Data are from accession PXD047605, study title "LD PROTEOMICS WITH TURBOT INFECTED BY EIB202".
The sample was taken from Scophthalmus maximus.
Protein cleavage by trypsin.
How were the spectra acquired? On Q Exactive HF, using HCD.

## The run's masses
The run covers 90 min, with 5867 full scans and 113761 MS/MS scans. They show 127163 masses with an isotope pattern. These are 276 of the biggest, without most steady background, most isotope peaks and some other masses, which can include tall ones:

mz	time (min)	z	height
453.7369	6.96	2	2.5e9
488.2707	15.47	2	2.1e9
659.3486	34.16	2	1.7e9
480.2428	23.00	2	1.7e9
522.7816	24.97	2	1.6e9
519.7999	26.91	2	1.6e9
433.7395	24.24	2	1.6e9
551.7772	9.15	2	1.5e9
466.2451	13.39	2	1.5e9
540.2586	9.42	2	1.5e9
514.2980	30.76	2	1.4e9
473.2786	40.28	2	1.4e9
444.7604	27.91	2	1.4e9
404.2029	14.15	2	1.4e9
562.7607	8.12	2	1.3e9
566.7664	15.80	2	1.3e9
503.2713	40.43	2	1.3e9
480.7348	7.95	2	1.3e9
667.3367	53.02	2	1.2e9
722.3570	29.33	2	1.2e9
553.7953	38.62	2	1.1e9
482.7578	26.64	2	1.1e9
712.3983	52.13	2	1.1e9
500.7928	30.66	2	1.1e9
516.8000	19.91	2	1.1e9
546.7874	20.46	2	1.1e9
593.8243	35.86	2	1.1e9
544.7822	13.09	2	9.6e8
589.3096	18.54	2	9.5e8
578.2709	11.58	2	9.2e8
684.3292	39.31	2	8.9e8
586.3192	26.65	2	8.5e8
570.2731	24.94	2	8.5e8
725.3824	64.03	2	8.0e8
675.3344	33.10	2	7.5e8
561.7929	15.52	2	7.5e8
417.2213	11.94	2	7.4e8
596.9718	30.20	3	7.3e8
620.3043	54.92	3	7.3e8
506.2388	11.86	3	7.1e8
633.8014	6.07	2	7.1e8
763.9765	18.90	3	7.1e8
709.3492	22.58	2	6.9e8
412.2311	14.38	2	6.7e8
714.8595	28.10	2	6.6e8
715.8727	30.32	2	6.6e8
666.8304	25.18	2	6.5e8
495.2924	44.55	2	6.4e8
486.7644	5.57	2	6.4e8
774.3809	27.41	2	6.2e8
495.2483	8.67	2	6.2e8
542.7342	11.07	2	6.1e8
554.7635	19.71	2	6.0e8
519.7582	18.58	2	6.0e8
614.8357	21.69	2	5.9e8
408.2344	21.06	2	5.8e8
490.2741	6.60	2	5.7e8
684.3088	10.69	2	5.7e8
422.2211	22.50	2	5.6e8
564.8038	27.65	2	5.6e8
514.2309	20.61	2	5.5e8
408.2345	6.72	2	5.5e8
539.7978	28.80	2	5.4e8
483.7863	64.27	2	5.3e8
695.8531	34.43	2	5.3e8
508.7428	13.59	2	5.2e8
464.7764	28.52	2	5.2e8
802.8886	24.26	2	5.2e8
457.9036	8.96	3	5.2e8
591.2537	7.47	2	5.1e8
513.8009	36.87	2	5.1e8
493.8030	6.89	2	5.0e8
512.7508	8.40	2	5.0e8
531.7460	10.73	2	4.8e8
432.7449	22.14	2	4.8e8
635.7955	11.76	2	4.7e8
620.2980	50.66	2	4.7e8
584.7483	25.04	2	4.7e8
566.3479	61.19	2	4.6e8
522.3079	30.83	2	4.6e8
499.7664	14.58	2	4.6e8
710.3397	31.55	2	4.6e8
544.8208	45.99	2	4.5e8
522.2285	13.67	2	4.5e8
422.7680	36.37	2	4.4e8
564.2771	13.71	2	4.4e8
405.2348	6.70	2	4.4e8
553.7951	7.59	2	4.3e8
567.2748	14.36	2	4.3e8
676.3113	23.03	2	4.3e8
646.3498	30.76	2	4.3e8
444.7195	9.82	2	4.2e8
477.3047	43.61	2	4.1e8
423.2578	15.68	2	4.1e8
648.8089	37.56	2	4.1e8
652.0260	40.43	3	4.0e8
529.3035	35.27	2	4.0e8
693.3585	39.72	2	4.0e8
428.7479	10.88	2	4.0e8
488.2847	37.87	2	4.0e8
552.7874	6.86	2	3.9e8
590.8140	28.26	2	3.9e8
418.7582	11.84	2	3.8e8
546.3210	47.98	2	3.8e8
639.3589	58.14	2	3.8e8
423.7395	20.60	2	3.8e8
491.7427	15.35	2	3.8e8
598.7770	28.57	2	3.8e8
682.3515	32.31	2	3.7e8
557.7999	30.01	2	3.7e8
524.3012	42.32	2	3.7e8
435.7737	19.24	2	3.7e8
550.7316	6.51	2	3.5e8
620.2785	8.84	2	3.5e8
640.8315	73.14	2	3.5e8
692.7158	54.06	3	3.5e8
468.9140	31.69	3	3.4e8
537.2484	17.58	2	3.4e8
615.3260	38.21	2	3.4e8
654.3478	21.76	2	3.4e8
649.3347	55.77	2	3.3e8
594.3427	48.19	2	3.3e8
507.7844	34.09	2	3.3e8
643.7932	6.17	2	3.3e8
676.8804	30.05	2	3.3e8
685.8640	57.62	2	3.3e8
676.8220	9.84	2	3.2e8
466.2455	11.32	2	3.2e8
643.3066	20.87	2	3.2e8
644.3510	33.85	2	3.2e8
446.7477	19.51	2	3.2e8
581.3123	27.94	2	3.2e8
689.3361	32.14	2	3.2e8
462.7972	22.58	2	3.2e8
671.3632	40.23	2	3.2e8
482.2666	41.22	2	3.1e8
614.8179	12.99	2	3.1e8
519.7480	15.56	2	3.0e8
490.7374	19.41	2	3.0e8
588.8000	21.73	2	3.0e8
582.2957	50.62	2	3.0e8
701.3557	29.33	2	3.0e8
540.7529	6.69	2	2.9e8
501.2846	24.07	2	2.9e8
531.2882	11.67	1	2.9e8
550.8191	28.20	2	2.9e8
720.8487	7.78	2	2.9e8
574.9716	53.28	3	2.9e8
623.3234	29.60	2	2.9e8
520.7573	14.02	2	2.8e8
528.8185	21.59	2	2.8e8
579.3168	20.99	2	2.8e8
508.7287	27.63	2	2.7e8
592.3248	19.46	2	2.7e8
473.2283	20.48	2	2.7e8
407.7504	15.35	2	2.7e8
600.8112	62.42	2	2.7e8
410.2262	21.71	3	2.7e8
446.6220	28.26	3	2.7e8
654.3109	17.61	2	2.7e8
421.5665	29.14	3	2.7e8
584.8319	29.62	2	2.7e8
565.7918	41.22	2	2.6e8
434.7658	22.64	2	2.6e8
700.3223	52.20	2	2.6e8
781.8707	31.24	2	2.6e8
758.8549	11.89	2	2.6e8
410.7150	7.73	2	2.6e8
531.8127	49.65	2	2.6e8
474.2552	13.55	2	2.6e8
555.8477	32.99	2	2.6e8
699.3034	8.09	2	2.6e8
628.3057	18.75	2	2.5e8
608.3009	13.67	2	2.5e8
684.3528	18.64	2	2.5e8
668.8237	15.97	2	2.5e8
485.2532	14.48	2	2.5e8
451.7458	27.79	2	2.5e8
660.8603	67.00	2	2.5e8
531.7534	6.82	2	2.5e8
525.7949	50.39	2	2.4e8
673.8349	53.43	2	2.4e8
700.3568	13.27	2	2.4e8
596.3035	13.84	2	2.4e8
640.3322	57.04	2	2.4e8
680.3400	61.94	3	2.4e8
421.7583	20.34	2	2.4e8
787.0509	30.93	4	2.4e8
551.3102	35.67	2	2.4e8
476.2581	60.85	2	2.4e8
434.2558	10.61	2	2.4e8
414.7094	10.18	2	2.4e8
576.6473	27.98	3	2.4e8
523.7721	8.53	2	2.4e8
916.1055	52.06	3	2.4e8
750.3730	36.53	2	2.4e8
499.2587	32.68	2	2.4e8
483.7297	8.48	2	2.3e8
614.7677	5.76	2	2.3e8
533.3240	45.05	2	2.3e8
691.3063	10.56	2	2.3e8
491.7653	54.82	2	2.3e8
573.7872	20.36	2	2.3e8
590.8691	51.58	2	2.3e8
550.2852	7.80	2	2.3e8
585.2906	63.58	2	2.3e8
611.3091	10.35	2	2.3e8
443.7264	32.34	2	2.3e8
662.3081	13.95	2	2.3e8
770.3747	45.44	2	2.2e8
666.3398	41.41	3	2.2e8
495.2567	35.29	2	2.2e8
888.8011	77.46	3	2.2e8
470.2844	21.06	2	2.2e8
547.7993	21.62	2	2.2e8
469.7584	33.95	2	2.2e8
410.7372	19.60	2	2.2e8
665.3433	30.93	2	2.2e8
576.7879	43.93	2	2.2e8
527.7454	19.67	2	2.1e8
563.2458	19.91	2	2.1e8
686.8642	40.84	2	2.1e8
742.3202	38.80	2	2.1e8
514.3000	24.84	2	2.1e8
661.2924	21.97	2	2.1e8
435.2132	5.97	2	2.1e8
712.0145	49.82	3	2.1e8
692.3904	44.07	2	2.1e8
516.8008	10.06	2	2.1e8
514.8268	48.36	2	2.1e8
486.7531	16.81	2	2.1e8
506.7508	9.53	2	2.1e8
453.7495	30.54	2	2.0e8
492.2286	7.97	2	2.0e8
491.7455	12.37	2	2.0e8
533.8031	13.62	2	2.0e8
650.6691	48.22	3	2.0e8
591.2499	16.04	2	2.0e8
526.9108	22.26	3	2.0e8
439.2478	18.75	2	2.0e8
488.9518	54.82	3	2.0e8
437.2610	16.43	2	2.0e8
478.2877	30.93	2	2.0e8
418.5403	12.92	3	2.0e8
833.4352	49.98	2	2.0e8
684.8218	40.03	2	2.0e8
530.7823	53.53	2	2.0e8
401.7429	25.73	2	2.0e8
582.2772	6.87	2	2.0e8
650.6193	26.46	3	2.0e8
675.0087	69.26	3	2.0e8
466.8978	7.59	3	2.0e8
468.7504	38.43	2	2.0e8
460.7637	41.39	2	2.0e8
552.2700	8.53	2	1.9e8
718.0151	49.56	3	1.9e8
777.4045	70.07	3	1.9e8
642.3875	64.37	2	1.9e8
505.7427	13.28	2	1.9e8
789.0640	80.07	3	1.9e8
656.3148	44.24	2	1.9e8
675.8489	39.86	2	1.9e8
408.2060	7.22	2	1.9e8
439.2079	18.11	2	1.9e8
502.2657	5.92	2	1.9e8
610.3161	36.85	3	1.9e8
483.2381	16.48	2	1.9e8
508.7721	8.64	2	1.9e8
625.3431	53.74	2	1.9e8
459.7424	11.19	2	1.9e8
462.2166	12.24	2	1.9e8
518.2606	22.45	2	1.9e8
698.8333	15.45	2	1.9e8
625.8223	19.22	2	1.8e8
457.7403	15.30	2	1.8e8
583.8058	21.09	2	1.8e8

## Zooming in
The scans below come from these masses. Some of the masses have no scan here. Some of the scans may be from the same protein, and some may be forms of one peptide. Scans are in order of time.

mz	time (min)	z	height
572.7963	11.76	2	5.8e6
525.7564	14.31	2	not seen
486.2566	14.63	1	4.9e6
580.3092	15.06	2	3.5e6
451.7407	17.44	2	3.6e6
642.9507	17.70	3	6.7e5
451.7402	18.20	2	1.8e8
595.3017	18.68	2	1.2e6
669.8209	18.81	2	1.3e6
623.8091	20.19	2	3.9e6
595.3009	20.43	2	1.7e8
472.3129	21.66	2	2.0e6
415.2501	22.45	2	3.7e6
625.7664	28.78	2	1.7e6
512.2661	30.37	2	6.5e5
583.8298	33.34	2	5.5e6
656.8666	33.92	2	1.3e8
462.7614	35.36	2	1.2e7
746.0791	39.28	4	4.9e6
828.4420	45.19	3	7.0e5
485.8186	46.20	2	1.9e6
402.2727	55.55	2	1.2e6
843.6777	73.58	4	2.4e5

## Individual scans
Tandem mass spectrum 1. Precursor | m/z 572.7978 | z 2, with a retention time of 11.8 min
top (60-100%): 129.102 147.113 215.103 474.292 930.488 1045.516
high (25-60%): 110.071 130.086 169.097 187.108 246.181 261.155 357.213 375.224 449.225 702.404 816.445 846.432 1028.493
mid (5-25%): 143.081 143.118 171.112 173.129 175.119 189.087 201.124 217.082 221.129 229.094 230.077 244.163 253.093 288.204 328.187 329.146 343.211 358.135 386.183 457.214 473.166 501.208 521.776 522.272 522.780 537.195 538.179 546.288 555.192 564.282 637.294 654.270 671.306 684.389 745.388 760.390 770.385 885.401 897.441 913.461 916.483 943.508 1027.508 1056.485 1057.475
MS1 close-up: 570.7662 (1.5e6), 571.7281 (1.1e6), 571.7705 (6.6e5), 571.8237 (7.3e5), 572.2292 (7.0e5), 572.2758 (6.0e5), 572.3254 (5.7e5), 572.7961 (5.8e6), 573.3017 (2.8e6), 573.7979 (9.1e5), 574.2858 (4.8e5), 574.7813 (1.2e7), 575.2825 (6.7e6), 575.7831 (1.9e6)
Ion assignments:
147.113 y(1)+ +K
246.181 y(2)+ +V
375.224 y(3)+ +E
474.292 y(4)+ +V
702.404 y(6)+ +EV
816.445 y(7)+ +N
930.488 y(8)+ +N
1045.516 y(9)+ +D
215.103 b(2)+ +VD
329.146 b(3)+ +N
671.306 b(6)+ +NEV
129.102 y(1)-H2O+
130.086 y(1)-NH3+
357.213 y(3)-H2O+
684.389 y(6)-H2O+
913.461 y(8)-NH3+
1027.508 y(9)-H2O+
1028.493 y(9)-NH3+
654.270 b(6)-NH3+
187.108 a(2)+
564.282 prec-NH3++
229.094 int NN
230.077 int DN
328.187 int EVV
358.135 int NNE
473.166 int DNNE
Proposed peptide: VDNNEVVEVK
Match probability: 0.99
Also possible: none close
Protein: unspecific monooxygenase (SMAX5B_011361, A0A2U9BMT0)

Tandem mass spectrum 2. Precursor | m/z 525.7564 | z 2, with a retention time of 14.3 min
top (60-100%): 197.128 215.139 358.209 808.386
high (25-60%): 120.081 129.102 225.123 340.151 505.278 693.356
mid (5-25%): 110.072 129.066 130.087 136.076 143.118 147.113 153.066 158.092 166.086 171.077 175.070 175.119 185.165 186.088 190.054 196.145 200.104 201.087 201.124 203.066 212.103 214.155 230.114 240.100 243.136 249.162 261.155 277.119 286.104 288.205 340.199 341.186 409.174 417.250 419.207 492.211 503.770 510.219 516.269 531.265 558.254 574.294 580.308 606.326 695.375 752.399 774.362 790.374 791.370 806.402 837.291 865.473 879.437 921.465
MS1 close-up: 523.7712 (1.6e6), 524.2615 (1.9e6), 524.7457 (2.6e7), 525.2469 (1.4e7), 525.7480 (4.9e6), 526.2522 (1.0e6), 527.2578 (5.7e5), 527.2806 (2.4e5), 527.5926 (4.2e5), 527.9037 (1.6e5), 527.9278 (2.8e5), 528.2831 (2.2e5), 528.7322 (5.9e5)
Ion assignments:
147.113 y(1)+ +K
261.155 y(2)+ +N
358.209 y(3)+ +P
505.278 y(4)+ +F
606.326 y(5)+ +T
693.356 y(6)+ +S
808.386 y(7)+ +D
921.465 y(8)+ +I
243.136 b(2)+ +EI
129.102 y(1)-H2O+
130.087 y(1)-NH3+
340.199 y(3)-H2O+
341.186 y(3)-NH3+
225.123 b(2)-H2O+
340.151 b(3)-H2O+
215.139 a(2)+
175.070 int DS-CO
203.066 int DS
212.103 int PN
120.081 imm(F)
Proposed peptide: EIDSTFPNK
Match probability: 0.99
Also possible: none close
Protein: unspecific monooxygenase (SMAX5B_011361, A0A2U9BMT0)

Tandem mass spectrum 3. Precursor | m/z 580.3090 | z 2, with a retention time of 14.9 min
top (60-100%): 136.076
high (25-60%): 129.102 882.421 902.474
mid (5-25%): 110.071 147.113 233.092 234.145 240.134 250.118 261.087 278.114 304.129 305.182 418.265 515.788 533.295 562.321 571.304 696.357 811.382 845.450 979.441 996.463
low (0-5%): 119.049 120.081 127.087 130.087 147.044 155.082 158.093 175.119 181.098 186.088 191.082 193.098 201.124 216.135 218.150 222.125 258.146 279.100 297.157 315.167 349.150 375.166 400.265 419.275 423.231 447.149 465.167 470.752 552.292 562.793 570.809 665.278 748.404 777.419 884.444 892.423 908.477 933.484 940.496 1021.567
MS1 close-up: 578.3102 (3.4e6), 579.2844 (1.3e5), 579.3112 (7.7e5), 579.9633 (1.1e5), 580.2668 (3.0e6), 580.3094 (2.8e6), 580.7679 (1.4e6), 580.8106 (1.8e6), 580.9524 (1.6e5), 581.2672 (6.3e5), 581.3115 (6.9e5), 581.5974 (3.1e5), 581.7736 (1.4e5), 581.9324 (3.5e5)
Ion assignments:
147.113 y(1)+ +K
234.145 y(2)+ +S
562.321 y(5)+ +SQL
748.404 y(6)+ +W
845.450 y(7)+ +P
423.231 y(7)++
902.474 y(8)+ +G
515.788 y(9)++ +K
258.146 b(2)+ +EK
315.167 b(3)+ +G
129.102 y(1)-H2O+
130.087 y(1)-NH3+
216.135 y(2)-H2O+
240.134 b(2)-H2O+
297.157 b(3)-H2O+
571.304 prec-H2O++
Proposed peptide: EKGPWSQLSK
Match probability: 0.99
Also possible: none close
Protein: Cytochrome c oxidase subunit 4 (F2P81_011931, A0A6A4SVC8)

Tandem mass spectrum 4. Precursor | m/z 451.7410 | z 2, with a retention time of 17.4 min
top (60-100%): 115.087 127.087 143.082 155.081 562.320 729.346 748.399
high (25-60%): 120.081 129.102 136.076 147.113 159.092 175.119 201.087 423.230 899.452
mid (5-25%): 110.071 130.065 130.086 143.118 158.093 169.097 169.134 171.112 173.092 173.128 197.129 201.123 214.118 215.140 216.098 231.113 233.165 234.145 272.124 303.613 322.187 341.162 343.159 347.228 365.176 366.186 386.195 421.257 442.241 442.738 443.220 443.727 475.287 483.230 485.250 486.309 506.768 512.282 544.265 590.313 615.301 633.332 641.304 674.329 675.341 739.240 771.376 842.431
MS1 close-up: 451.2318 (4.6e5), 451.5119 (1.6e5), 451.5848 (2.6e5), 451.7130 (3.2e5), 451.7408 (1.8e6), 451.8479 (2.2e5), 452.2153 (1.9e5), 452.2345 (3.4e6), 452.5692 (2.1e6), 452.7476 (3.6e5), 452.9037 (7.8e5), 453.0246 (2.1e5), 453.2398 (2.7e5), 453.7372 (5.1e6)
Compared with scan 3, this peptide measures about 257.14 Da lighter. The peaks in common include that scan's y(1)+, y(2)+, y(5)+, y(6)+ and y(7)++.
Ion assignments:
147.113 y(1)+ +K
234.145 y(2)+ +S
347.228 y(3)+ +L
475.287 y(4)+ +Q
562.320 y(5)+ +S
748.399 y(6)+ +W
423.230 y(7)++ +P
155.081 b(2)+ +GP
341.162 b(3)+ +W
129.102 y(1)-H2O+
130.086 y(1)-NH3+
366.186 y(6)-NH3++
127.087 a(2)+
442.738 prec-H2O++
159.092 imm(W)
Proposed peptide: GPWSQLSK
Match probability: 0.99
Also possible: none close
Protein: Cytochrome c oxidase subunit 4 (F2P81_011931, A0A6A4SVC8)
Another precursor seems to contribute: AAAEIGINATHMR/3 at m/z 452.23, with b(2)+ 143.082, y(1)+ 175.119, b(3)+ 214.118, b(4)+ 343.159, y(3)+ 443.220, y(4)+ 544.265, y(5)+ 615.301, y(6)+ 729.346, y(7)+ 842.431, y(8)+ 899.452

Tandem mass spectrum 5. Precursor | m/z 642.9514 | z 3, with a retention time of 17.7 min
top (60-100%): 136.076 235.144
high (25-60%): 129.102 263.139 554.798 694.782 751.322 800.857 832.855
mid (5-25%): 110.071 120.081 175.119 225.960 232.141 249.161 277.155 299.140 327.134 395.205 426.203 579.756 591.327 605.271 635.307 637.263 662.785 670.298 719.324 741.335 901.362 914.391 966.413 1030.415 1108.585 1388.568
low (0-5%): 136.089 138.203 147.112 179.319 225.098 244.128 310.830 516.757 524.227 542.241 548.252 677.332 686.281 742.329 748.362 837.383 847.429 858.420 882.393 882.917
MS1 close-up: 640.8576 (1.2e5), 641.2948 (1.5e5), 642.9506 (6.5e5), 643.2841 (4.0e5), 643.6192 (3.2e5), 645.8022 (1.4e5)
Ion assignments:
175.119 y(1)+ +R
232.141 y(2)+ +G
395.205 y(3)+ +Y
542.241 y(4)+ +M[Oxidation]
670.298 y(5)+ +Q
741.335 y(6)+ +A
901.362 y(7)+ +C[Carbamidomethyl]
1030.415 y(8)+ +E
579.756 y(9)++ +K
637.263 y(10)++ +D
1388.568 y(11)+ +D
694.782 y(11)++
751.322 y(12)++ +I
832.855 y(13)++ +Y
914.391 y(14)++ +Y
263.139 b(2)+ +VY
426.203 b(3)+ +Y
524.227 y(4)-H2O+
966.413 y(8)-CH4SO+
605.271 y(10)-CH4SO++
662.785 y(11)-CH4SO++
719.324 y(12)-CH4SO++
800.857 y(13)-CH4SO++
882.393 y(14)-CH4SO++
235.144 a(2)+
244.128 int DK
249.161 int YI-CO
277.155 int YI
299.140 int YY-CO
327.134 int YY
136.076 imm(Y)
Proposed peptide: VYYIDDKEC[Carbamidomethyl]AQM[Oxidation]YGR
Match probability: 0.99
Also possible: none close
Protein: unspecific monooxygenase (SMAX5B_011361, A0A2U9BMT0)

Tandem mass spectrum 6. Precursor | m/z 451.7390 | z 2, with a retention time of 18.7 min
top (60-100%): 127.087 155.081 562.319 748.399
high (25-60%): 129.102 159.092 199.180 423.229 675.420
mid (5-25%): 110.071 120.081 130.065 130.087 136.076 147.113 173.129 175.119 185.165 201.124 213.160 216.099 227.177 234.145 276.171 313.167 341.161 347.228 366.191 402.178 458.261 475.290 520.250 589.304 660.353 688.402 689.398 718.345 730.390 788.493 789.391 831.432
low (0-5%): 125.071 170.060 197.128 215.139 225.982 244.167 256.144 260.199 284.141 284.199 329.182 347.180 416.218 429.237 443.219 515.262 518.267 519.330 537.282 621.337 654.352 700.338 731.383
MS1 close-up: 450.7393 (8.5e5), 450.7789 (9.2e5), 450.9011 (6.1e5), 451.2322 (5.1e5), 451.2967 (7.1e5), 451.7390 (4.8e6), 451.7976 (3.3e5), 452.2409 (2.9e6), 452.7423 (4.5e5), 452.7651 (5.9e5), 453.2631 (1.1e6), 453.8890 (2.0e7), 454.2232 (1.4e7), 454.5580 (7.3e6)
Same precursor as scan 4. The peaks in common include scan 4's b(3)+, y(1)+, y(2)+, y(3)+, y(4)+, y(5)+, y(6)+ and y(7)++.
Ion assignments:
147.113 y(1)+ +K
234.145 y(2)+ +S
347.228 y(3)+ +L
475.290 y(4)+ +Q
562.319 y(5)+ +S
748.399 y(6)+ +W
423.229 y(7)++ +P
155.081 b(2)+ +GP
341.161 b(3)+ +W
129.102 y(1)-H2O+
130.087 y(1)-NH3+
458.261 y(4)-NH3+
730.390 y(6)-H2O+
366.191 y(6)-NH3++
127.087 a(2)+
313.167 a(3)+
173.129 int LS-CO
201.124 int LS
216.099 int SQ
256.144 int PW-CO
284.141 int PW
329.182 int SQL
402.178 int WSQ
515.262 int WSQL
159.092 imm(W)
Proposed peptide: GPWSQLSK
Match probability: 0.99
Also possible: none close
Protein: Cytochrome c oxidase subunit 4 (F2P81_011931, A0A6A4SVC8)

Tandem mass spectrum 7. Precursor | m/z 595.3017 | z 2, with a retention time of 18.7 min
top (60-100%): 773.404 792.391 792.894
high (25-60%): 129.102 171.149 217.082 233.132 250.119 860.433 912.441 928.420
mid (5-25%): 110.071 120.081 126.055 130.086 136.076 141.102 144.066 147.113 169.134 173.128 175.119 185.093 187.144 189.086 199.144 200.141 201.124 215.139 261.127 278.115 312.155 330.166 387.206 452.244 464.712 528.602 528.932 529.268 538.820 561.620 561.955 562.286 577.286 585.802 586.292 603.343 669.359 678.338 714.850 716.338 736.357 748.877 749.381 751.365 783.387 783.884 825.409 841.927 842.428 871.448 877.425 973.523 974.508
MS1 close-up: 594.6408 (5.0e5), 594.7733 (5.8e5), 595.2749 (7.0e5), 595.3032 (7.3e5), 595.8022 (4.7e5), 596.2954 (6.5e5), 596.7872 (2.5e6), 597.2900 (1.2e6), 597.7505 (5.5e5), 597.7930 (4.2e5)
Ion assignments:
147.113 y(1)+ +K
773.404 y(7)+
387.206 y(7)++
860.433 y(8)+ +S
973.523 y(9)+ +L
217.082 b(2)+ +DT
330.166 b(3)+ +L
129.102 y(1)-H2O+
130.086 y(1)-NH3+
842.428 y(8)-H2O+
312.155 b(3)-H2O+
189.086 a(2)+
586.292 prec-H2O++
Proposed peptide: DTLSPAEESLK
Match probability: 0.90
Also possible: none close
Protein: Cytochrome c oxidase subunit 4 (F2P81_011931, A0A6A4SVC8)

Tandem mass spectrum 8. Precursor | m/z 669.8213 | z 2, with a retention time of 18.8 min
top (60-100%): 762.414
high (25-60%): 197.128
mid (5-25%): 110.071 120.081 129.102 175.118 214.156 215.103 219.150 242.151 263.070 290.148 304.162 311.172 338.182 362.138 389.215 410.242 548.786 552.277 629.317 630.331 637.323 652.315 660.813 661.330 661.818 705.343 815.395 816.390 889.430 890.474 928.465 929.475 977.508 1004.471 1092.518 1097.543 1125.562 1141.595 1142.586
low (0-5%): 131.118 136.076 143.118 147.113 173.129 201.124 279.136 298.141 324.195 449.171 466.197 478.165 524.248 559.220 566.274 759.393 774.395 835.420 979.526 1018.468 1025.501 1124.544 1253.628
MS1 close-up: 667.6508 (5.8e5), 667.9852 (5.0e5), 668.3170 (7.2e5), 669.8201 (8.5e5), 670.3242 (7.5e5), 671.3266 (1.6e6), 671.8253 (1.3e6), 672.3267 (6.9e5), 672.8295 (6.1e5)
Ion assignments:
175.118 y(1)+ +R
290.148 y(2)+ +D
389.215 y(3)+ +V
552.277 y(4)+ +Y
762.414 y(6)+ +PL
890.474 y(7)+ +Q
977.508 y(8)+ +S
1124.544 y(9)+ +M[Oxidation]
215.103 b(2)+ +VD
362.138 b(3)+ +M[Oxidation]
449.171 b(4)+ +S
298.141 b(3)-CH4SO+
559.220 b(5)-H2O+
660.813 prec-H2O++
136.076 imm(Y)
Proposed peptide: VDM[Oxidation]SQPLYVDR
Match probability: 0.99
Also possible: none close
Protein: Cytochrome c oxidase subunit 4 (F2P81_011931, A0A6A4SVC8)

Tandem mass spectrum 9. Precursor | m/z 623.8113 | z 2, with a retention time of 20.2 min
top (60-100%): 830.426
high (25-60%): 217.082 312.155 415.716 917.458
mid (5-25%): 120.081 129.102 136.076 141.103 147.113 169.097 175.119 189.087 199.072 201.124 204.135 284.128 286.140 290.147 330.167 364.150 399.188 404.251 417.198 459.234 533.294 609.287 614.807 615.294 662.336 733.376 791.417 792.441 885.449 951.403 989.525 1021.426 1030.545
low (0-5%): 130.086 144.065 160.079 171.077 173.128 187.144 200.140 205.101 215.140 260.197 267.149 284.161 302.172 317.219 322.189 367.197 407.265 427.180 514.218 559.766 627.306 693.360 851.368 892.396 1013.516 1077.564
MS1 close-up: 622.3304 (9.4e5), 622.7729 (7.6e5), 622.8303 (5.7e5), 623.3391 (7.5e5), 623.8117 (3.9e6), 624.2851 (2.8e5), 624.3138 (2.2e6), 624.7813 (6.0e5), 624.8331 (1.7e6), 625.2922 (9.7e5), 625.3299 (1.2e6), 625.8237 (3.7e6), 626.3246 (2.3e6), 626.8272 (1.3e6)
Ion assignments:
147.113 y(1)+ +K
260.197 y(2)+ +L
533.294 y(4)+ +E[Carbamidomethyl]S
662.336 y(5)+ +E
733.376 y(6)+ +A
830.426 y(7)+ +P
415.716 y(7)++
917.458 y(8)+ +S
459.234 y(8)++
1030.545 y(9)+ +L
217.082 b(2)+ +DT
330.167 b(3)+ +L
417.198 b(4)+ +S
129.102 y(1)-H2O+
130.086 y(1)-NH3+
1013.516 y(9)-NH3+
199.072 b(2)-H2O+
312.155 b(3)-H2O+
399.188 b(4)-H2O+
189.087 a(2)+
302.172 a(3)+
614.807 prec-H2O++
615.294 prec-NH3++
141.103 int PA-CO
169.097 int PA
173.128 int LS-CO
187.144 int TL-CO
201.124 int LS
215.140 int TL
Proposed peptide: DTLSPAEE[Carbamidomethyl]SLK
Match probability: 0.30
Also possible: none close
Protein: Cytochrome c oxidase subunit 4 (F2P81_011931, A0A6A4SVC8), if the peptide is right

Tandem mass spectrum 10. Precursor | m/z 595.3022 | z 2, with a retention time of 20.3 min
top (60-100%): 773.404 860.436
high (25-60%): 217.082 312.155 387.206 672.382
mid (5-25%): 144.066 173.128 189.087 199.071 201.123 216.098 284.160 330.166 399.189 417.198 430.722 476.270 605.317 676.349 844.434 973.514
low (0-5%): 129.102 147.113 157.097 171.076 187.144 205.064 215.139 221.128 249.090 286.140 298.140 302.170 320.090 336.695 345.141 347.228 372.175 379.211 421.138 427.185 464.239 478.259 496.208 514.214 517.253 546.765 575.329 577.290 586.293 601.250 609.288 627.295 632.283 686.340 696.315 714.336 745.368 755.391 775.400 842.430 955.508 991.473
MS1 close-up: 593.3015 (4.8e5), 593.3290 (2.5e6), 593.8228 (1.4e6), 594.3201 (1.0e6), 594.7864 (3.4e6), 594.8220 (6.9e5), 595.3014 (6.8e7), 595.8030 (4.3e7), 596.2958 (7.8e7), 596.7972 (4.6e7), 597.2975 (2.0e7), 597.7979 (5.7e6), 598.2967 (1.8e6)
Same precursor as scan 7, but 2 min later. Recurring here: scan 7's b(2)+, b(3)+, y(1)+, y(7)+, y(7)++, y(8)+ and y(9)+.
Ion assignments:
147.113 y(1)+ +K
347.228 y(3)+ +SL
476.270 y(4)+ +E
605.317 y(5)+ +E
676.349 y(6)+ +A
773.404 y(7)+ +P
387.206 y(7)++
860.436 y(8)+ +S
430.722 y(8)++
973.514 y(9)+ +L
217.082 b(2)+ +DT
330.166 b(3)+ +L
417.198 b(4)+ +S
714.336 b(7)+ +PAE
129.102 y(1)-H2O+
755.391 y(7)-H2O+
842.430 y(8)-H2O+
955.508 y(9)-H2O+
478.259 y(9)-H2O++
199.071 b(2)-H2O+
312.155 b(3)-H2O+
399.189 b(4)-H2O+
696.315 b(7)-H2O+
189.087 a(2)+
302.170 a(3)+
686.340 a(7)+
586.293 prec-H2O++
173.128 int LS-CO
187.144 int TL-CO
201.123 int LS
215.139 int TL
298.140 int PAE
427.185 int PAEE
514.214 int PAEES
627.295 int PAEESL
Proposed peptide: DTLSPAEESLK
Match probability: 0.99
Also possible: none close
Protein: Cytochrome c oxidase subunit 4 (F2P81_011931, A0A6A4SVC8)
Another precursor seems to contribute: SQEVLDMNPR/2 at m/z 594.79, with b(2)+ 216.098, b(3)+ 345.141, y(4)+ 517.253, y(5)+ 632.283, y(6)+ 745.368, y(7)+ 844.434

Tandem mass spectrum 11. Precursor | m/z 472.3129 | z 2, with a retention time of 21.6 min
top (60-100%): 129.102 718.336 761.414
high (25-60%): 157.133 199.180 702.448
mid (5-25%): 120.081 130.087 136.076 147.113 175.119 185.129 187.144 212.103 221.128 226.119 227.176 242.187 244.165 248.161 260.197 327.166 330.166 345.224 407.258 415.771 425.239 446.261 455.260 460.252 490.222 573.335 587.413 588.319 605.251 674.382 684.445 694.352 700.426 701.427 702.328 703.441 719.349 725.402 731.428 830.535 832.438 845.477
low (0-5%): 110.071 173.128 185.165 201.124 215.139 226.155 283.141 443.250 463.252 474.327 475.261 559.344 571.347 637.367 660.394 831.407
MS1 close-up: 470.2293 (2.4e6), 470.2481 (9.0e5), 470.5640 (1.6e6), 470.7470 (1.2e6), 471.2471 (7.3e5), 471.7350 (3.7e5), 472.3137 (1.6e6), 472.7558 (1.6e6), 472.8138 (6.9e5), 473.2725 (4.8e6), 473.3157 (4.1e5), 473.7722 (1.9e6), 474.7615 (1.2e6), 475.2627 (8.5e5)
Ion assignments:
147.113 y(1)+ +K
260.197 y(2)+ +L
474.327 y(4)+ +TI
587.413 y(5)+ +I
830.535 y(7)+ +KD
415.771 y(7)++
242.187 b(2)+ +IK
571.347 b(5)+ +DIT
129.102 y(1)-H2O+
130.087 y(1)-NH3+
407.258 y(7)-NH3++
Proposed peptide: IKDITILK
Match probability: 0.99
Also possible: none close
Protein: unspecific monooxygenase (SMAX5B_011361, A0A2U9BMT0)

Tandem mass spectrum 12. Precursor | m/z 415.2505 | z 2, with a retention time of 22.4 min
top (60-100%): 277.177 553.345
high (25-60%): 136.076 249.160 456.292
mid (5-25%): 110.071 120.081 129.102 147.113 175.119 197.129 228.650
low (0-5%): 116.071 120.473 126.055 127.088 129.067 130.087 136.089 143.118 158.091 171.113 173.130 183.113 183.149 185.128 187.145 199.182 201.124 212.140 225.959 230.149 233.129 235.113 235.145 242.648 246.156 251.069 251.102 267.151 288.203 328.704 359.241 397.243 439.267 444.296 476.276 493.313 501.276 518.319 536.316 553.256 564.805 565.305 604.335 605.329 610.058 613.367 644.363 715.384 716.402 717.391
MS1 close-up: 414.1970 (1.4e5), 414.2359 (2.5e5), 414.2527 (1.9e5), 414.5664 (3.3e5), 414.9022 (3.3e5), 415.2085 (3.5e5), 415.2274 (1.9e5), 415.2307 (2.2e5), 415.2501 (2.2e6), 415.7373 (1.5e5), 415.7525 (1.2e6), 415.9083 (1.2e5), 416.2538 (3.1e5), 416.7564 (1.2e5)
Ion assignments:
175.119 y(1)+ +R
246.156 y(2)+ +A
359.241 y(3)+ +I
456.292 y(4)+ +P
228.650 y(4)++
553.345 y(5)+ +P
277.177 y(5)++
158.091 y(1)-NH3+
439.267 y(4)-NH3+
536.316 y(5)-NH3+
249.160 a(2)+
185.128 int IA
136.076 imm(Y)
Proposed peptide: LYPPIAR
Match probability: 0.99
Also possible: none close
Protein: unspecific monooxygenase (SMAX5B_011361, A0A2U9BMT0)

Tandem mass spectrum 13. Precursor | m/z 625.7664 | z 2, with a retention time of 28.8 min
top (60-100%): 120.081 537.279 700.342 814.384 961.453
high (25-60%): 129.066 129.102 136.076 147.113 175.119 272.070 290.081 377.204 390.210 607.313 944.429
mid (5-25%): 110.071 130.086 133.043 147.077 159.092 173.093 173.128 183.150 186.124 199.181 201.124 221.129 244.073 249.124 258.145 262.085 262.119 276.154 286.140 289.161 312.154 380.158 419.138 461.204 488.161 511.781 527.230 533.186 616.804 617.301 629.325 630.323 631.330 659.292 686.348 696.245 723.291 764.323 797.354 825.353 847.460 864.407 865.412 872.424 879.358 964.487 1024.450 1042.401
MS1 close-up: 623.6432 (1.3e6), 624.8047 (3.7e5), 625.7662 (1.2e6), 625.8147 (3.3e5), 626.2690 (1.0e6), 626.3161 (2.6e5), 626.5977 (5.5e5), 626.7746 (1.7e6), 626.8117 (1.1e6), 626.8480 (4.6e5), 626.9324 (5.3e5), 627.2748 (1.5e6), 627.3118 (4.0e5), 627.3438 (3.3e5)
Ion assignments:
175.119 y(1)+ +R
289.161 y(2)+ +N
390.210 y(3)+ +T
537.279 y(4)+ +F
700.342 y(5)+ +Y
814.384 y(6)+ +N
961.453 y(7)+ +F
290.081 b(2)+ +EC[Carbamidomethyl]
797.354 y(6)-NH3+
944.429 y(7)-NH3+
272.070 b(2)-H2O+
419.138 b(3)-H2O+
533.186 b(4)-H2O+
696.245 b(5)-H2O+
262.085 a(2)+
221.129 int FT-CO
249.124 int FT
262.119 int FN
120.081 imm(F)
133.043 imm(C(cam))
136.076 imm(Y)
Proposed peptide: EC[Carbamidomethyl]FNYFTNR
Match probability: 0.99
Also possible: none close
Protein: unspecific monooxygenase (SMAX5B_011361, A0A2U9BMT0)

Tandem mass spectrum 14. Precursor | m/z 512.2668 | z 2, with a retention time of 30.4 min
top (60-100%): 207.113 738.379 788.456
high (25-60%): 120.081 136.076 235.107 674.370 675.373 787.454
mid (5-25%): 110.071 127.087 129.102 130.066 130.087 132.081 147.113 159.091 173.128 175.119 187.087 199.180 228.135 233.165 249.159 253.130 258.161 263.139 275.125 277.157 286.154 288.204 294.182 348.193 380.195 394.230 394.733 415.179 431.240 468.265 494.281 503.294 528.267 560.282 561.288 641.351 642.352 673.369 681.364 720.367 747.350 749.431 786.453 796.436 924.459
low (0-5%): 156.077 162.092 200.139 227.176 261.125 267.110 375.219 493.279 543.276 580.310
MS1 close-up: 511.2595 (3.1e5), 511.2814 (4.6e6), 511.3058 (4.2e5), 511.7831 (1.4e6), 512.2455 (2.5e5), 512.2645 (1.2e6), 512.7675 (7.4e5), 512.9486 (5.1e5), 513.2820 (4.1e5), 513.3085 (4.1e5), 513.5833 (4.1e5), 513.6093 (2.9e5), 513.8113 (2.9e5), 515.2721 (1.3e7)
Ion assignments:
175.119 y(1)+ +R
288.204 y(2)+ +L
580.310 y(4)+ +YE
681.364 y(5)+ +T
738.379 y(6)+ +G
924.459 y(7)+ +W
286.154 b(2)+ +VW
720.367 y(6)-H2O+
258.161 a(2)+
136.076 imm(Y)
159.091 imm(W)
Proposed peptide: VWGTYELR
Match probability: 0.90
Also possible: none close
Protein: unspecific monooxygenase (SMAX5B_011361, A0A2U9BMT0)
Another precursor seems to contribute: SFLIEHFK/2 at m/z 510.78, with y(1)+ 147.113, b(2)+ 235.107, y(2)+ 294.182, b(3)+ 348.193, y(3)+ 431.240, y(4)+ 560.282, y(5)+ 673.369, y(6)+ 786.453

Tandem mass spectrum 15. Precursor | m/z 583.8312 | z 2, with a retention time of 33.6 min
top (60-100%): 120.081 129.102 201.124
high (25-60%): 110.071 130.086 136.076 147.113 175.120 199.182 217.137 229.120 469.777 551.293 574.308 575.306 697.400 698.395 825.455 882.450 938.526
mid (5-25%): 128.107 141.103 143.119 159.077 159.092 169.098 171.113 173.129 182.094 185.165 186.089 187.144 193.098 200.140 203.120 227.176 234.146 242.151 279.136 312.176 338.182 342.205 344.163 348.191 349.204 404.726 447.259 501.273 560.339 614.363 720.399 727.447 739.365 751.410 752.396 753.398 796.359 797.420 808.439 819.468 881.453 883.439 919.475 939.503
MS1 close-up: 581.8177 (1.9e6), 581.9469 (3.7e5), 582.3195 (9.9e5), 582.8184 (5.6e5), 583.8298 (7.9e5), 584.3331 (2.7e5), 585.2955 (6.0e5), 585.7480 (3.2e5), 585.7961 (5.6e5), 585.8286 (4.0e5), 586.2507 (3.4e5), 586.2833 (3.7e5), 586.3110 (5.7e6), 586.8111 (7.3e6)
Ion assignments:
147.113 y(1)+ +K
234.146 y(2)+ +S
348.191 y(3)+ +N
447.259 y(4)+ +V
560.339 y(5)+ +L
697.400 y(6)+ +H
349.204 y(6)++
825.455 y(7)+ +Q
938.526 y(8)+ +L
469.777 y(8)++
229.120 b(2)+ +DI
342.205 b(3)+ +L
720.399 b(6)+ +QHL
819.468 b(7)+ +V
129.102 y(1)-H2O+
130.086 y(1)-NH3+
808.439 y(7)-NH3+
404.726 y(7)-NH3++
201.124 a(2)+
575.306 prec-NH3++
110.071 imm(H)
Proposed peptide: DILQHLVNSK
Match probability: 0.99
Also possible: none close
Protein: unspecific monooxygenase (SMAX5B_011361, A0A2U9BMT0)

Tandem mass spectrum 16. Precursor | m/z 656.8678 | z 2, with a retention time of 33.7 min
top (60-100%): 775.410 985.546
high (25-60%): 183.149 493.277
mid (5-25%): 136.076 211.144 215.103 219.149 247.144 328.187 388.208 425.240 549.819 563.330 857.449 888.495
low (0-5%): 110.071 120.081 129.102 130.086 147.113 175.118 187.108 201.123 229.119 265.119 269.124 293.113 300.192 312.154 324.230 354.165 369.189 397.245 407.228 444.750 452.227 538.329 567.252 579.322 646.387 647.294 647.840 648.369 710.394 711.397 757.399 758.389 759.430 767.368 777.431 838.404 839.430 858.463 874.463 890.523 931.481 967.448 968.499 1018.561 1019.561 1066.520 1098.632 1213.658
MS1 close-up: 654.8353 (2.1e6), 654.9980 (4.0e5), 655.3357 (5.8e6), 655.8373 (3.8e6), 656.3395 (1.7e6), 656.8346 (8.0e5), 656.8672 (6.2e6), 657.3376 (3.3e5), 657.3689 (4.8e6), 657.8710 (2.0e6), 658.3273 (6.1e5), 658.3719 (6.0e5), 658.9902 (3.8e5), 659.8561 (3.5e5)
Ion assignments:
147.113 y(1)+ +K
407.228 y(3)+ +PY
563.330 y(4)+ +R
775.410 y(6)+ +PD
388.208 y(6)++
888.495 y(7)+ +L
444.750 y(7)++
985.546 y(8)+ +P
493.277 y(8)++
1098.632 y(9)+ +I
549.819 y(9)++
1213.658 y(10)+ +D
215.103 b(2)+ +VD
328.187 b(3)+ +I
425.240 b(4)+ +P
538.329 b(5)+ +L
129.102 y(1)-H2O+
130.086 y(1)-NH3+
757.399 y(6)-H2O+
758.389 y(6)-NH3+
187.108 a(2)+
300.192 a(3)+
397.245 a(4)+
183.149 int IP-CO
201.123 int DI-CO
211.144 int IP
229.119 int DI
324.230 int IPL
369.189 int PDR
579.322 int PLPDR
136.076 imm(Y)
Proposed peptide: VDIPLPDRPYK
Match probability: 0.99
Also possible: none close
Protein: Cytochrome c oxidase subunit 4 (F2P81_011931, A0A6A4SVC8)

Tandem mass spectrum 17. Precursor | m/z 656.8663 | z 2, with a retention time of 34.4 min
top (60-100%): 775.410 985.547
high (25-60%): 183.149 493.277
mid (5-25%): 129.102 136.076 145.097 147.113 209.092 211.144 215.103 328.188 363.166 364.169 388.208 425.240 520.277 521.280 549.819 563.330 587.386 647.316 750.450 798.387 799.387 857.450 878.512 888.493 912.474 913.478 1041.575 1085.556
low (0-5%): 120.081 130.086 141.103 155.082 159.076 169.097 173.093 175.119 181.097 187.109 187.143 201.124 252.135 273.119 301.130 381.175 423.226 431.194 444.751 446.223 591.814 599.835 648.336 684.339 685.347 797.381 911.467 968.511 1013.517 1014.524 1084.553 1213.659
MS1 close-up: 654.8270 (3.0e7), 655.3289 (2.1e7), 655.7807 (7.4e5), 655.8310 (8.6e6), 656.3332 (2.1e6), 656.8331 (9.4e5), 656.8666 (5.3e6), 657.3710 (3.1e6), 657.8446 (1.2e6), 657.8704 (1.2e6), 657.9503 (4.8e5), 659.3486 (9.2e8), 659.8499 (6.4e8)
Same precursor as scan 16. Shared peaks include that scan's y(6)+, y(6)++, y(7)+, y(7)++, y(8)+, y(8)++, y(9)++ and y(10)+.
Ion assignments:
147.113 y(1)+ +K
563.330 y(4)+ +RPY
775.410 y(6)+ +PD
388.208 y(6)++
888.493 y(7)+ +L
444.751 y(7)++
985.547 y(8)+ +P
493.277 y(8)++
549.819 y(9)++ +I
1213.659 y(10)+ +D
215.103 b(2)+ +VD
328.188 b(3)+ +I
425.240 b(4)+ +P
129.102 y(1)-H2O+
130.086 y(1)-NH3+
187.109 a(2)+
183.149 int IP-CO
211.144 int IP
423.226 int PLPD
136.076 imm(Y)
Proposed peptide: VDIPLPDRPYK
Match probability: 0.99
Also possible: none close
Protein: Cytochrome c oxidase subunit 4 (F2P81_011931, A0A6A4SVC8)
Another precursor seems to contribute: TGNYQYSVILR/2 at m/z 657.34, with b(2)+ 159.076, y(1)+ 175.119, b(3)+ 273.119, y(5)+ 587.386, y(6)+ 750.450, y(7)+ 878.512, y(8)+ 1041.575

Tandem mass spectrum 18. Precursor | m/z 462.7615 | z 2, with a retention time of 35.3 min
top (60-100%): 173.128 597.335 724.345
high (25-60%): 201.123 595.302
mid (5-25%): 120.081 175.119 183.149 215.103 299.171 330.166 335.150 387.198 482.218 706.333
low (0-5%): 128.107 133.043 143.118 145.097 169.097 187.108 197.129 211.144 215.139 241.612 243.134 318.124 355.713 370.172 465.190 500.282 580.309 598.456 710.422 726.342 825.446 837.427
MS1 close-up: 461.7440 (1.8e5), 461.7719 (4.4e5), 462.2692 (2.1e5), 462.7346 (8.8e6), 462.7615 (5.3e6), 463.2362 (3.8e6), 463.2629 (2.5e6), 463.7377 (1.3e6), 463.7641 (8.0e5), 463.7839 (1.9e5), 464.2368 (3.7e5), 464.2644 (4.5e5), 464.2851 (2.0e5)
Relative to scan 17, the neutral mass is about 388.21 Da lighter. Recurring here: scan 17's b(2)+. Shifted by that mass, divided by the ion's charge: that scan's y(4)+ to 175.119 (y(1)+ here), y(6)+ to 387.198 (y(3)+ here), y(7)+ to 500.282 (y(4)+ here), y(8)+ to 597.335 (y(5)+ here), y(8)++ to 299.171 (y(5)++ here).
Ion assignments:
175.119 y(1)+ +R
387.198 y(3)+ +PD
500.282 y(4)+ +L
597.335 y(5)+ +P
299.171 y(5)++
710.422 y(6)+ +I
355.713 y(6)++
825.446 y(7)+ +D
215.103 b(2)+ +VD
370.172 y(3)-NH3+
580.309 y(5)-NH3+
187.108 a(2)+
Proposed peptide: VDIPLPDR
Match probability: 0.99
Also possible: none close
Protein: Cytochrome c oxidase subunit 4 (F2P81_011931, A0A6A4SVC8)

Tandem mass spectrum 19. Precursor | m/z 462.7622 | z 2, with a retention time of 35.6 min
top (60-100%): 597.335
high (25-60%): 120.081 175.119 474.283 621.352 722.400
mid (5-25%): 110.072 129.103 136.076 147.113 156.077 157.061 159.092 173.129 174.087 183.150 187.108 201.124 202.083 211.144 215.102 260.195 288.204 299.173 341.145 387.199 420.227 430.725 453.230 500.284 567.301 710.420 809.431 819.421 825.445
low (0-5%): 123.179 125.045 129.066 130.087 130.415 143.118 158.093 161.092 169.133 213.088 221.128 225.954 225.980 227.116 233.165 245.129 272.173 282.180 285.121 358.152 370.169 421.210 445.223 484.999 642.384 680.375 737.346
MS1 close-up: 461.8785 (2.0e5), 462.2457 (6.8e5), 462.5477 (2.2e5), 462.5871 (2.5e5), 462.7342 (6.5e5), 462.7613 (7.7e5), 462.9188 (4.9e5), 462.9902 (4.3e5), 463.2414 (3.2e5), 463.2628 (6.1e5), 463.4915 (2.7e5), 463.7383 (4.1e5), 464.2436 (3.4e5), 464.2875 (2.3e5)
The same precursor as scan 18 and at about the same time. The peaks in common include that scan's b(2)+, y(1)+, y(3)+, y(4)+, y(5)+, y(5)++, y(6)+ and y(7)+.
Ion assignments:
175.119 y(1)+ +R
387.199 y(3)+ +PD
500.284 y(4)+ +L
597.335 y(5)+ +P
299.173 y(5)++
710.420 y(6)+ +I
825.445 y(7)+ +D
215.102 b(2)+ +VD
158.093 y(1)-NH3+
370.169 y(3)-NH3+
187.108 a(2)+
Proposed peptide: VDIPLPDR
Match probability: 0.99
Also possible: none close
Protein: Cytochrome c oxidase subunit 4 (F2P81_011931, A0A6A4SVC8)

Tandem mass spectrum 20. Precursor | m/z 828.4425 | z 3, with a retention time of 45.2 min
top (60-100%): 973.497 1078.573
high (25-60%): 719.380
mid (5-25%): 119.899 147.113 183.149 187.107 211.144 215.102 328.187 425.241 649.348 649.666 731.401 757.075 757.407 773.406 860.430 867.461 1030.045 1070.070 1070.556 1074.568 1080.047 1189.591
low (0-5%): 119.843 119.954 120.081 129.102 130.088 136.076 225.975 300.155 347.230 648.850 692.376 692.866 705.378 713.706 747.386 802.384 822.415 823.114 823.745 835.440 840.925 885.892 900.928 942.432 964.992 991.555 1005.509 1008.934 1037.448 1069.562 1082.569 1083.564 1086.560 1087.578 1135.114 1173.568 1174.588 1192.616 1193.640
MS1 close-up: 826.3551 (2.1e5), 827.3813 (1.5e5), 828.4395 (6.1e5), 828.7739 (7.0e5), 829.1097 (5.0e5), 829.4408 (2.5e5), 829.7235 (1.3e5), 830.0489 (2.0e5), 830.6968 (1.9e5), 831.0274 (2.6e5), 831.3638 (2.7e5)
Against scan 16, this peptide measures about 1170.58 Da heavier. Shared peaks include that scan's b(2)+, b(3)+, b(4)+ and y(1)+. Moved by the same mass, divided by the ion's charge: scan 16's y(6)++ to 973.497 (y(17)++ here), y(7)++ to 1030.045 (y(18)++ here), y(8)++ to 1078.573 (y(19)++ here), y(9)++ to 1135.114 (y(20)++ here).
Ion assignments:
147.113 y(1)+ +K
347.230 y(3)+ +SL
773.406 y(7)+
860.430 y(8)+ +S
1074.568 y(10)+ +TL
1189.591 y(11)+ +D
867.461 y(15)++
973.497 y(17)++ +PD
1030.045 y(18)++ +L
1078.573 y(19)++ +P
719.380 y(19)+++
1135.114 y(20)++ +I
757.075 y(20)+++
1192.616 y(21)++ +D
215.102 b(2)+ +VD
328.187 b(3)+ +I
425.241 b(4)+ +P
705.378 b(12)++
129.102 y(1)-H2O+
130.088 y(1)-NH3+
964.992 y(17)-NH3++
1069.562 y(19)-H2O++
1070.070 y(19)-NH3++
747.386 b(13)-NH3++
187.107 a(2)+
183.149 int IP-CO
211.144 int IP
136.076 imm(Y)
757.407 y(20)+++ iso1
Proposed peptide: VDIPLPDRPYKDTLSPAEESLK
Match probability: 0.99
Also possible: none close
Protein: Cytochrome c oxidase subunit 4 (F2P81_011931, A0A6A4SVC8)

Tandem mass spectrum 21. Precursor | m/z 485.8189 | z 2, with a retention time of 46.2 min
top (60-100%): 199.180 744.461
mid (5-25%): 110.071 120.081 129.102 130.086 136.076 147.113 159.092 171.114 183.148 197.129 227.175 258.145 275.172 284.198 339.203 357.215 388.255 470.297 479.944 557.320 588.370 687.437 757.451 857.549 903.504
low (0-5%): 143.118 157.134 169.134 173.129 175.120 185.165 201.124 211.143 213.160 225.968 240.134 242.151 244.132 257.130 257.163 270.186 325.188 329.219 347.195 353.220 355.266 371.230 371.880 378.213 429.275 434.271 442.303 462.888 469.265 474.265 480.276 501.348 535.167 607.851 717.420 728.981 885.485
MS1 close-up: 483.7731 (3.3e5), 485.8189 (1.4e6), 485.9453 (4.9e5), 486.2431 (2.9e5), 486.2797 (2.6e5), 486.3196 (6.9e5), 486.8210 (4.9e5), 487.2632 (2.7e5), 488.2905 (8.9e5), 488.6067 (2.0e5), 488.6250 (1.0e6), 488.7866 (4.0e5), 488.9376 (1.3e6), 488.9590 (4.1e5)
Ion assignments:
147.113 y(1)+ +K
275.172 y(2)+ +Q
388.255 y(3)+ +I
588.370 y(5)+ +SL
687.437 y(6)+ +V
744.461 y(7)+ +G
857.549 y(8)+ +L
429.275 y(8)++
227.175 b(2)+ +LL
284.198 b(3)+ +G
470.297 b(5)+ +VS
129.102 y(1)-H2O+
130.086 y(1)-NH3+
257.163 y(2)-H2O+
258.145 y(2)-NH3+
371.230 y(3)-NH3+
199.180 a(2)+
442.303 a(5)+
143.118 int LG-CO
171.114 int LG
173.129 int SL-CO
201.124 int SL
242.151 int IQ
357.215 int LGVS
Proposed peptide: LLGVSLIQK
Match probability: 0.99
Also possible: none close
Protein: unspecific monooxygenase (SMAX5B_011361, A0A2U9BMT0)

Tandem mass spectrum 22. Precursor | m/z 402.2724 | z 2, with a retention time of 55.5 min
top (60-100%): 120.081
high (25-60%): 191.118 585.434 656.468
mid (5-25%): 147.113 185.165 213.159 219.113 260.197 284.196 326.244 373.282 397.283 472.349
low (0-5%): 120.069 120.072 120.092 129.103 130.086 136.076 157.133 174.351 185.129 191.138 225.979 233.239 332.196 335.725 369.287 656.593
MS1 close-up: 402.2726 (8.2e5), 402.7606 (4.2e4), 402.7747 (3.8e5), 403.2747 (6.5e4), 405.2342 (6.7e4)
Ion assignments:
147.113 y(1)+ +K
260.197 y(2)+ +L
373.282 y(3)+ +I
472.349 y(4)+ +V
585.434 y(5)+ +L
656.468 y(6)+ +A
219.113 b(2)+ +FA
332.196 b(3)+ +L
129.103 y(1)-H2O+
130.086 y(1)-NH3+
191.118 a(2)+
157.133 int AL-CO
185.129 int AL
185.165 int LV-CO
213.159 int LV
284.196 int ALV
326.244 int LVI
397.283 int ALVI
120.081 imm(F)
Proposed peptide: FALVILK
Match probability: 0.99
Also possible: none close
Protein: unspecific monooxygenase (SMAX5B_011361, A0A2U9BMT0)

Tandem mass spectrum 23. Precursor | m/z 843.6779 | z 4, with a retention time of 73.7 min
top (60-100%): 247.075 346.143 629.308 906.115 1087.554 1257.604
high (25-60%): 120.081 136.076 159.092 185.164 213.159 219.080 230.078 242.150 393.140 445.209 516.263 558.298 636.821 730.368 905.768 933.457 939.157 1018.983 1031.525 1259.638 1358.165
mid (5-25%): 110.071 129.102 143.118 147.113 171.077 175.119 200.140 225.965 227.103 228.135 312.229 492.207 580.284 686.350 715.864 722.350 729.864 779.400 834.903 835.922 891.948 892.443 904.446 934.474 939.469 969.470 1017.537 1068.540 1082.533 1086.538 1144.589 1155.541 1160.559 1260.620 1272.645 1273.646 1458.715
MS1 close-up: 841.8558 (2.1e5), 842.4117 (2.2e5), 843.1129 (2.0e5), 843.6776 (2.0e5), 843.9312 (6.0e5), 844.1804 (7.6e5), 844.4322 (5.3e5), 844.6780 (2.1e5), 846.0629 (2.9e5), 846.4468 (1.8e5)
Ion assignments:
175.119 y(1)+ +R
934.474 y(7)+
1031.525 y(8)+ +P
516.263 y(8)++
1160.559 y(9)+ +E
1257.604 y(10)+ +P
629.308 y(10)++
722.350 y(11)++ +W
891.948 y(14)++ +PEL
1358.165 y(22)++
905.768 y(22)+++
247.075 b(2)+ +DM
346.143 b(3)+ +V
445.209 b(4)+ +V
558.298 b(5)+ +L
834.903 y(13)-NH3++
219.080 a(2)+
185.164 int VL-CO
213.159 int VL
227.103 int PE
312.229 int VVL
110.071 imm(H)
120.081 imm(F)
136.076 imm(Y)
159.092 imm(W)
892.443 y(14)++ iso1
Proposed peptide: DMVVLVPVYALHHDPELWPEPEEFKPER
Match probability: 0.90
Also possible: none close
Protein: unspecific monooxygenase (SMAX5B_011361, A0A2U9BMT0)

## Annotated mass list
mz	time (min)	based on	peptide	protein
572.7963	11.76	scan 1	VDNNEVVEVK	unspecific monooxygenase (A0A2U9BMT0)
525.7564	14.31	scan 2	EIDSTFPNK	unspecific monooxygenase (A0A2U9BMT0)
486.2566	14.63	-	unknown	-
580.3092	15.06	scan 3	EKGPWSQLSK	Cytochrome c oxidase subunit 4 (A0A6A4SVC8)
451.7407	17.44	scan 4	GPWSQLSK	Cytochrome c oxidase subunit 4 (A0A6A4SVC8)
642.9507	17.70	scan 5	VYYIDDKEC[Carbamidomethyl]AQM[Oxidation]YGR	unspecific monooxygenase (A0A2U9BMT0)
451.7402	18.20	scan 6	GPWSQLSK	Cytochrome c oxidase subunit 4 (A0A6A4SVC8)
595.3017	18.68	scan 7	DTLSPAEESLK	Cytochrome c oxidase subunit 4 (A0A6A4SVC8)
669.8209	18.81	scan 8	VDM[Oxidation]SQPLYVDR	Cytochrome c oxidase subunit 4 (A0A6A4SVC8)
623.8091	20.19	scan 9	DTLSPAEE[Carbamidomethyl]SLK (only a guess)	Cytochrome c oxidase subunit 4 (A0A6A4SVC8), if the peptide is right
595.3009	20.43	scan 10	DTLSPAEESLK	Cytochrome c oxidase subunit 4 (A0A6A4SVC8)
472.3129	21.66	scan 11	IKDITILK	unspecific monooxygenase (A0A2U9BMT0)
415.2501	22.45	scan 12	LYPPIAR	unspecific monooxygenase (A0A2U9BMT0)
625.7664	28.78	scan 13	EC[Carbamidomethyl]FNYFTNR	unspecific monooxygenase (A0A2U9BMT0)
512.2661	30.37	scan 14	VWGTYELR	unspecific monooxygenase (A0A2U9BMT0)
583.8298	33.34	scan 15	DILQHLVNSK	unspecific monooxygenase (A0A2U9BMT0)
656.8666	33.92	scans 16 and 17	VDIPLPDRPYK	Cytochrome c oxidase subunit 4 (A0A6A4SVC8)
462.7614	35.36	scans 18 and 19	VDIPLPDR	Cytochrome c oxidase subunit 4 (A0A6A4SVC8)
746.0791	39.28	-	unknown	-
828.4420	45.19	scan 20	VDIPLPDRPYKDTLSPAEESLK	Cytochrome c oxidase subunit 4 (A0A6A4SVC8)
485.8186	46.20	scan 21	LLGVSLIQK	unspecific monooxygenase (A0A2U9BMT0)
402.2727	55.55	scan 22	FALVILK	unspecific monooxygenase (A0A2U9BMT0)
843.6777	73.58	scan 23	DMVVLVPVYALHHDPELWPEPEEFKPER	unspecific monooxygenase (A0A2U9BMT0)

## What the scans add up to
- Scans 1, 2, 5, 11, 12, 13, 14, 15, 21, 22 and 23: 11 peptides of unspecific monooxygenase (SMAX5B_011361, A0A2U9BMT0). These scans cover residues 56-78, 97-105, 164-173, 233-241, 266-275, 333-341, 365-371, 382-417 and 446-452 of its 505 residues.
- Scans 3, 4, 6, 7, 8, 10, 16, 17, 18, 19 and 20: 7 peptides of Cytochrome c oxidase subunit 4 (F2P81_011931, A0A6A4SVC8). These scans cover residues 124-156 and 159-168 of its 261 residues. Scan 9 may belong here too.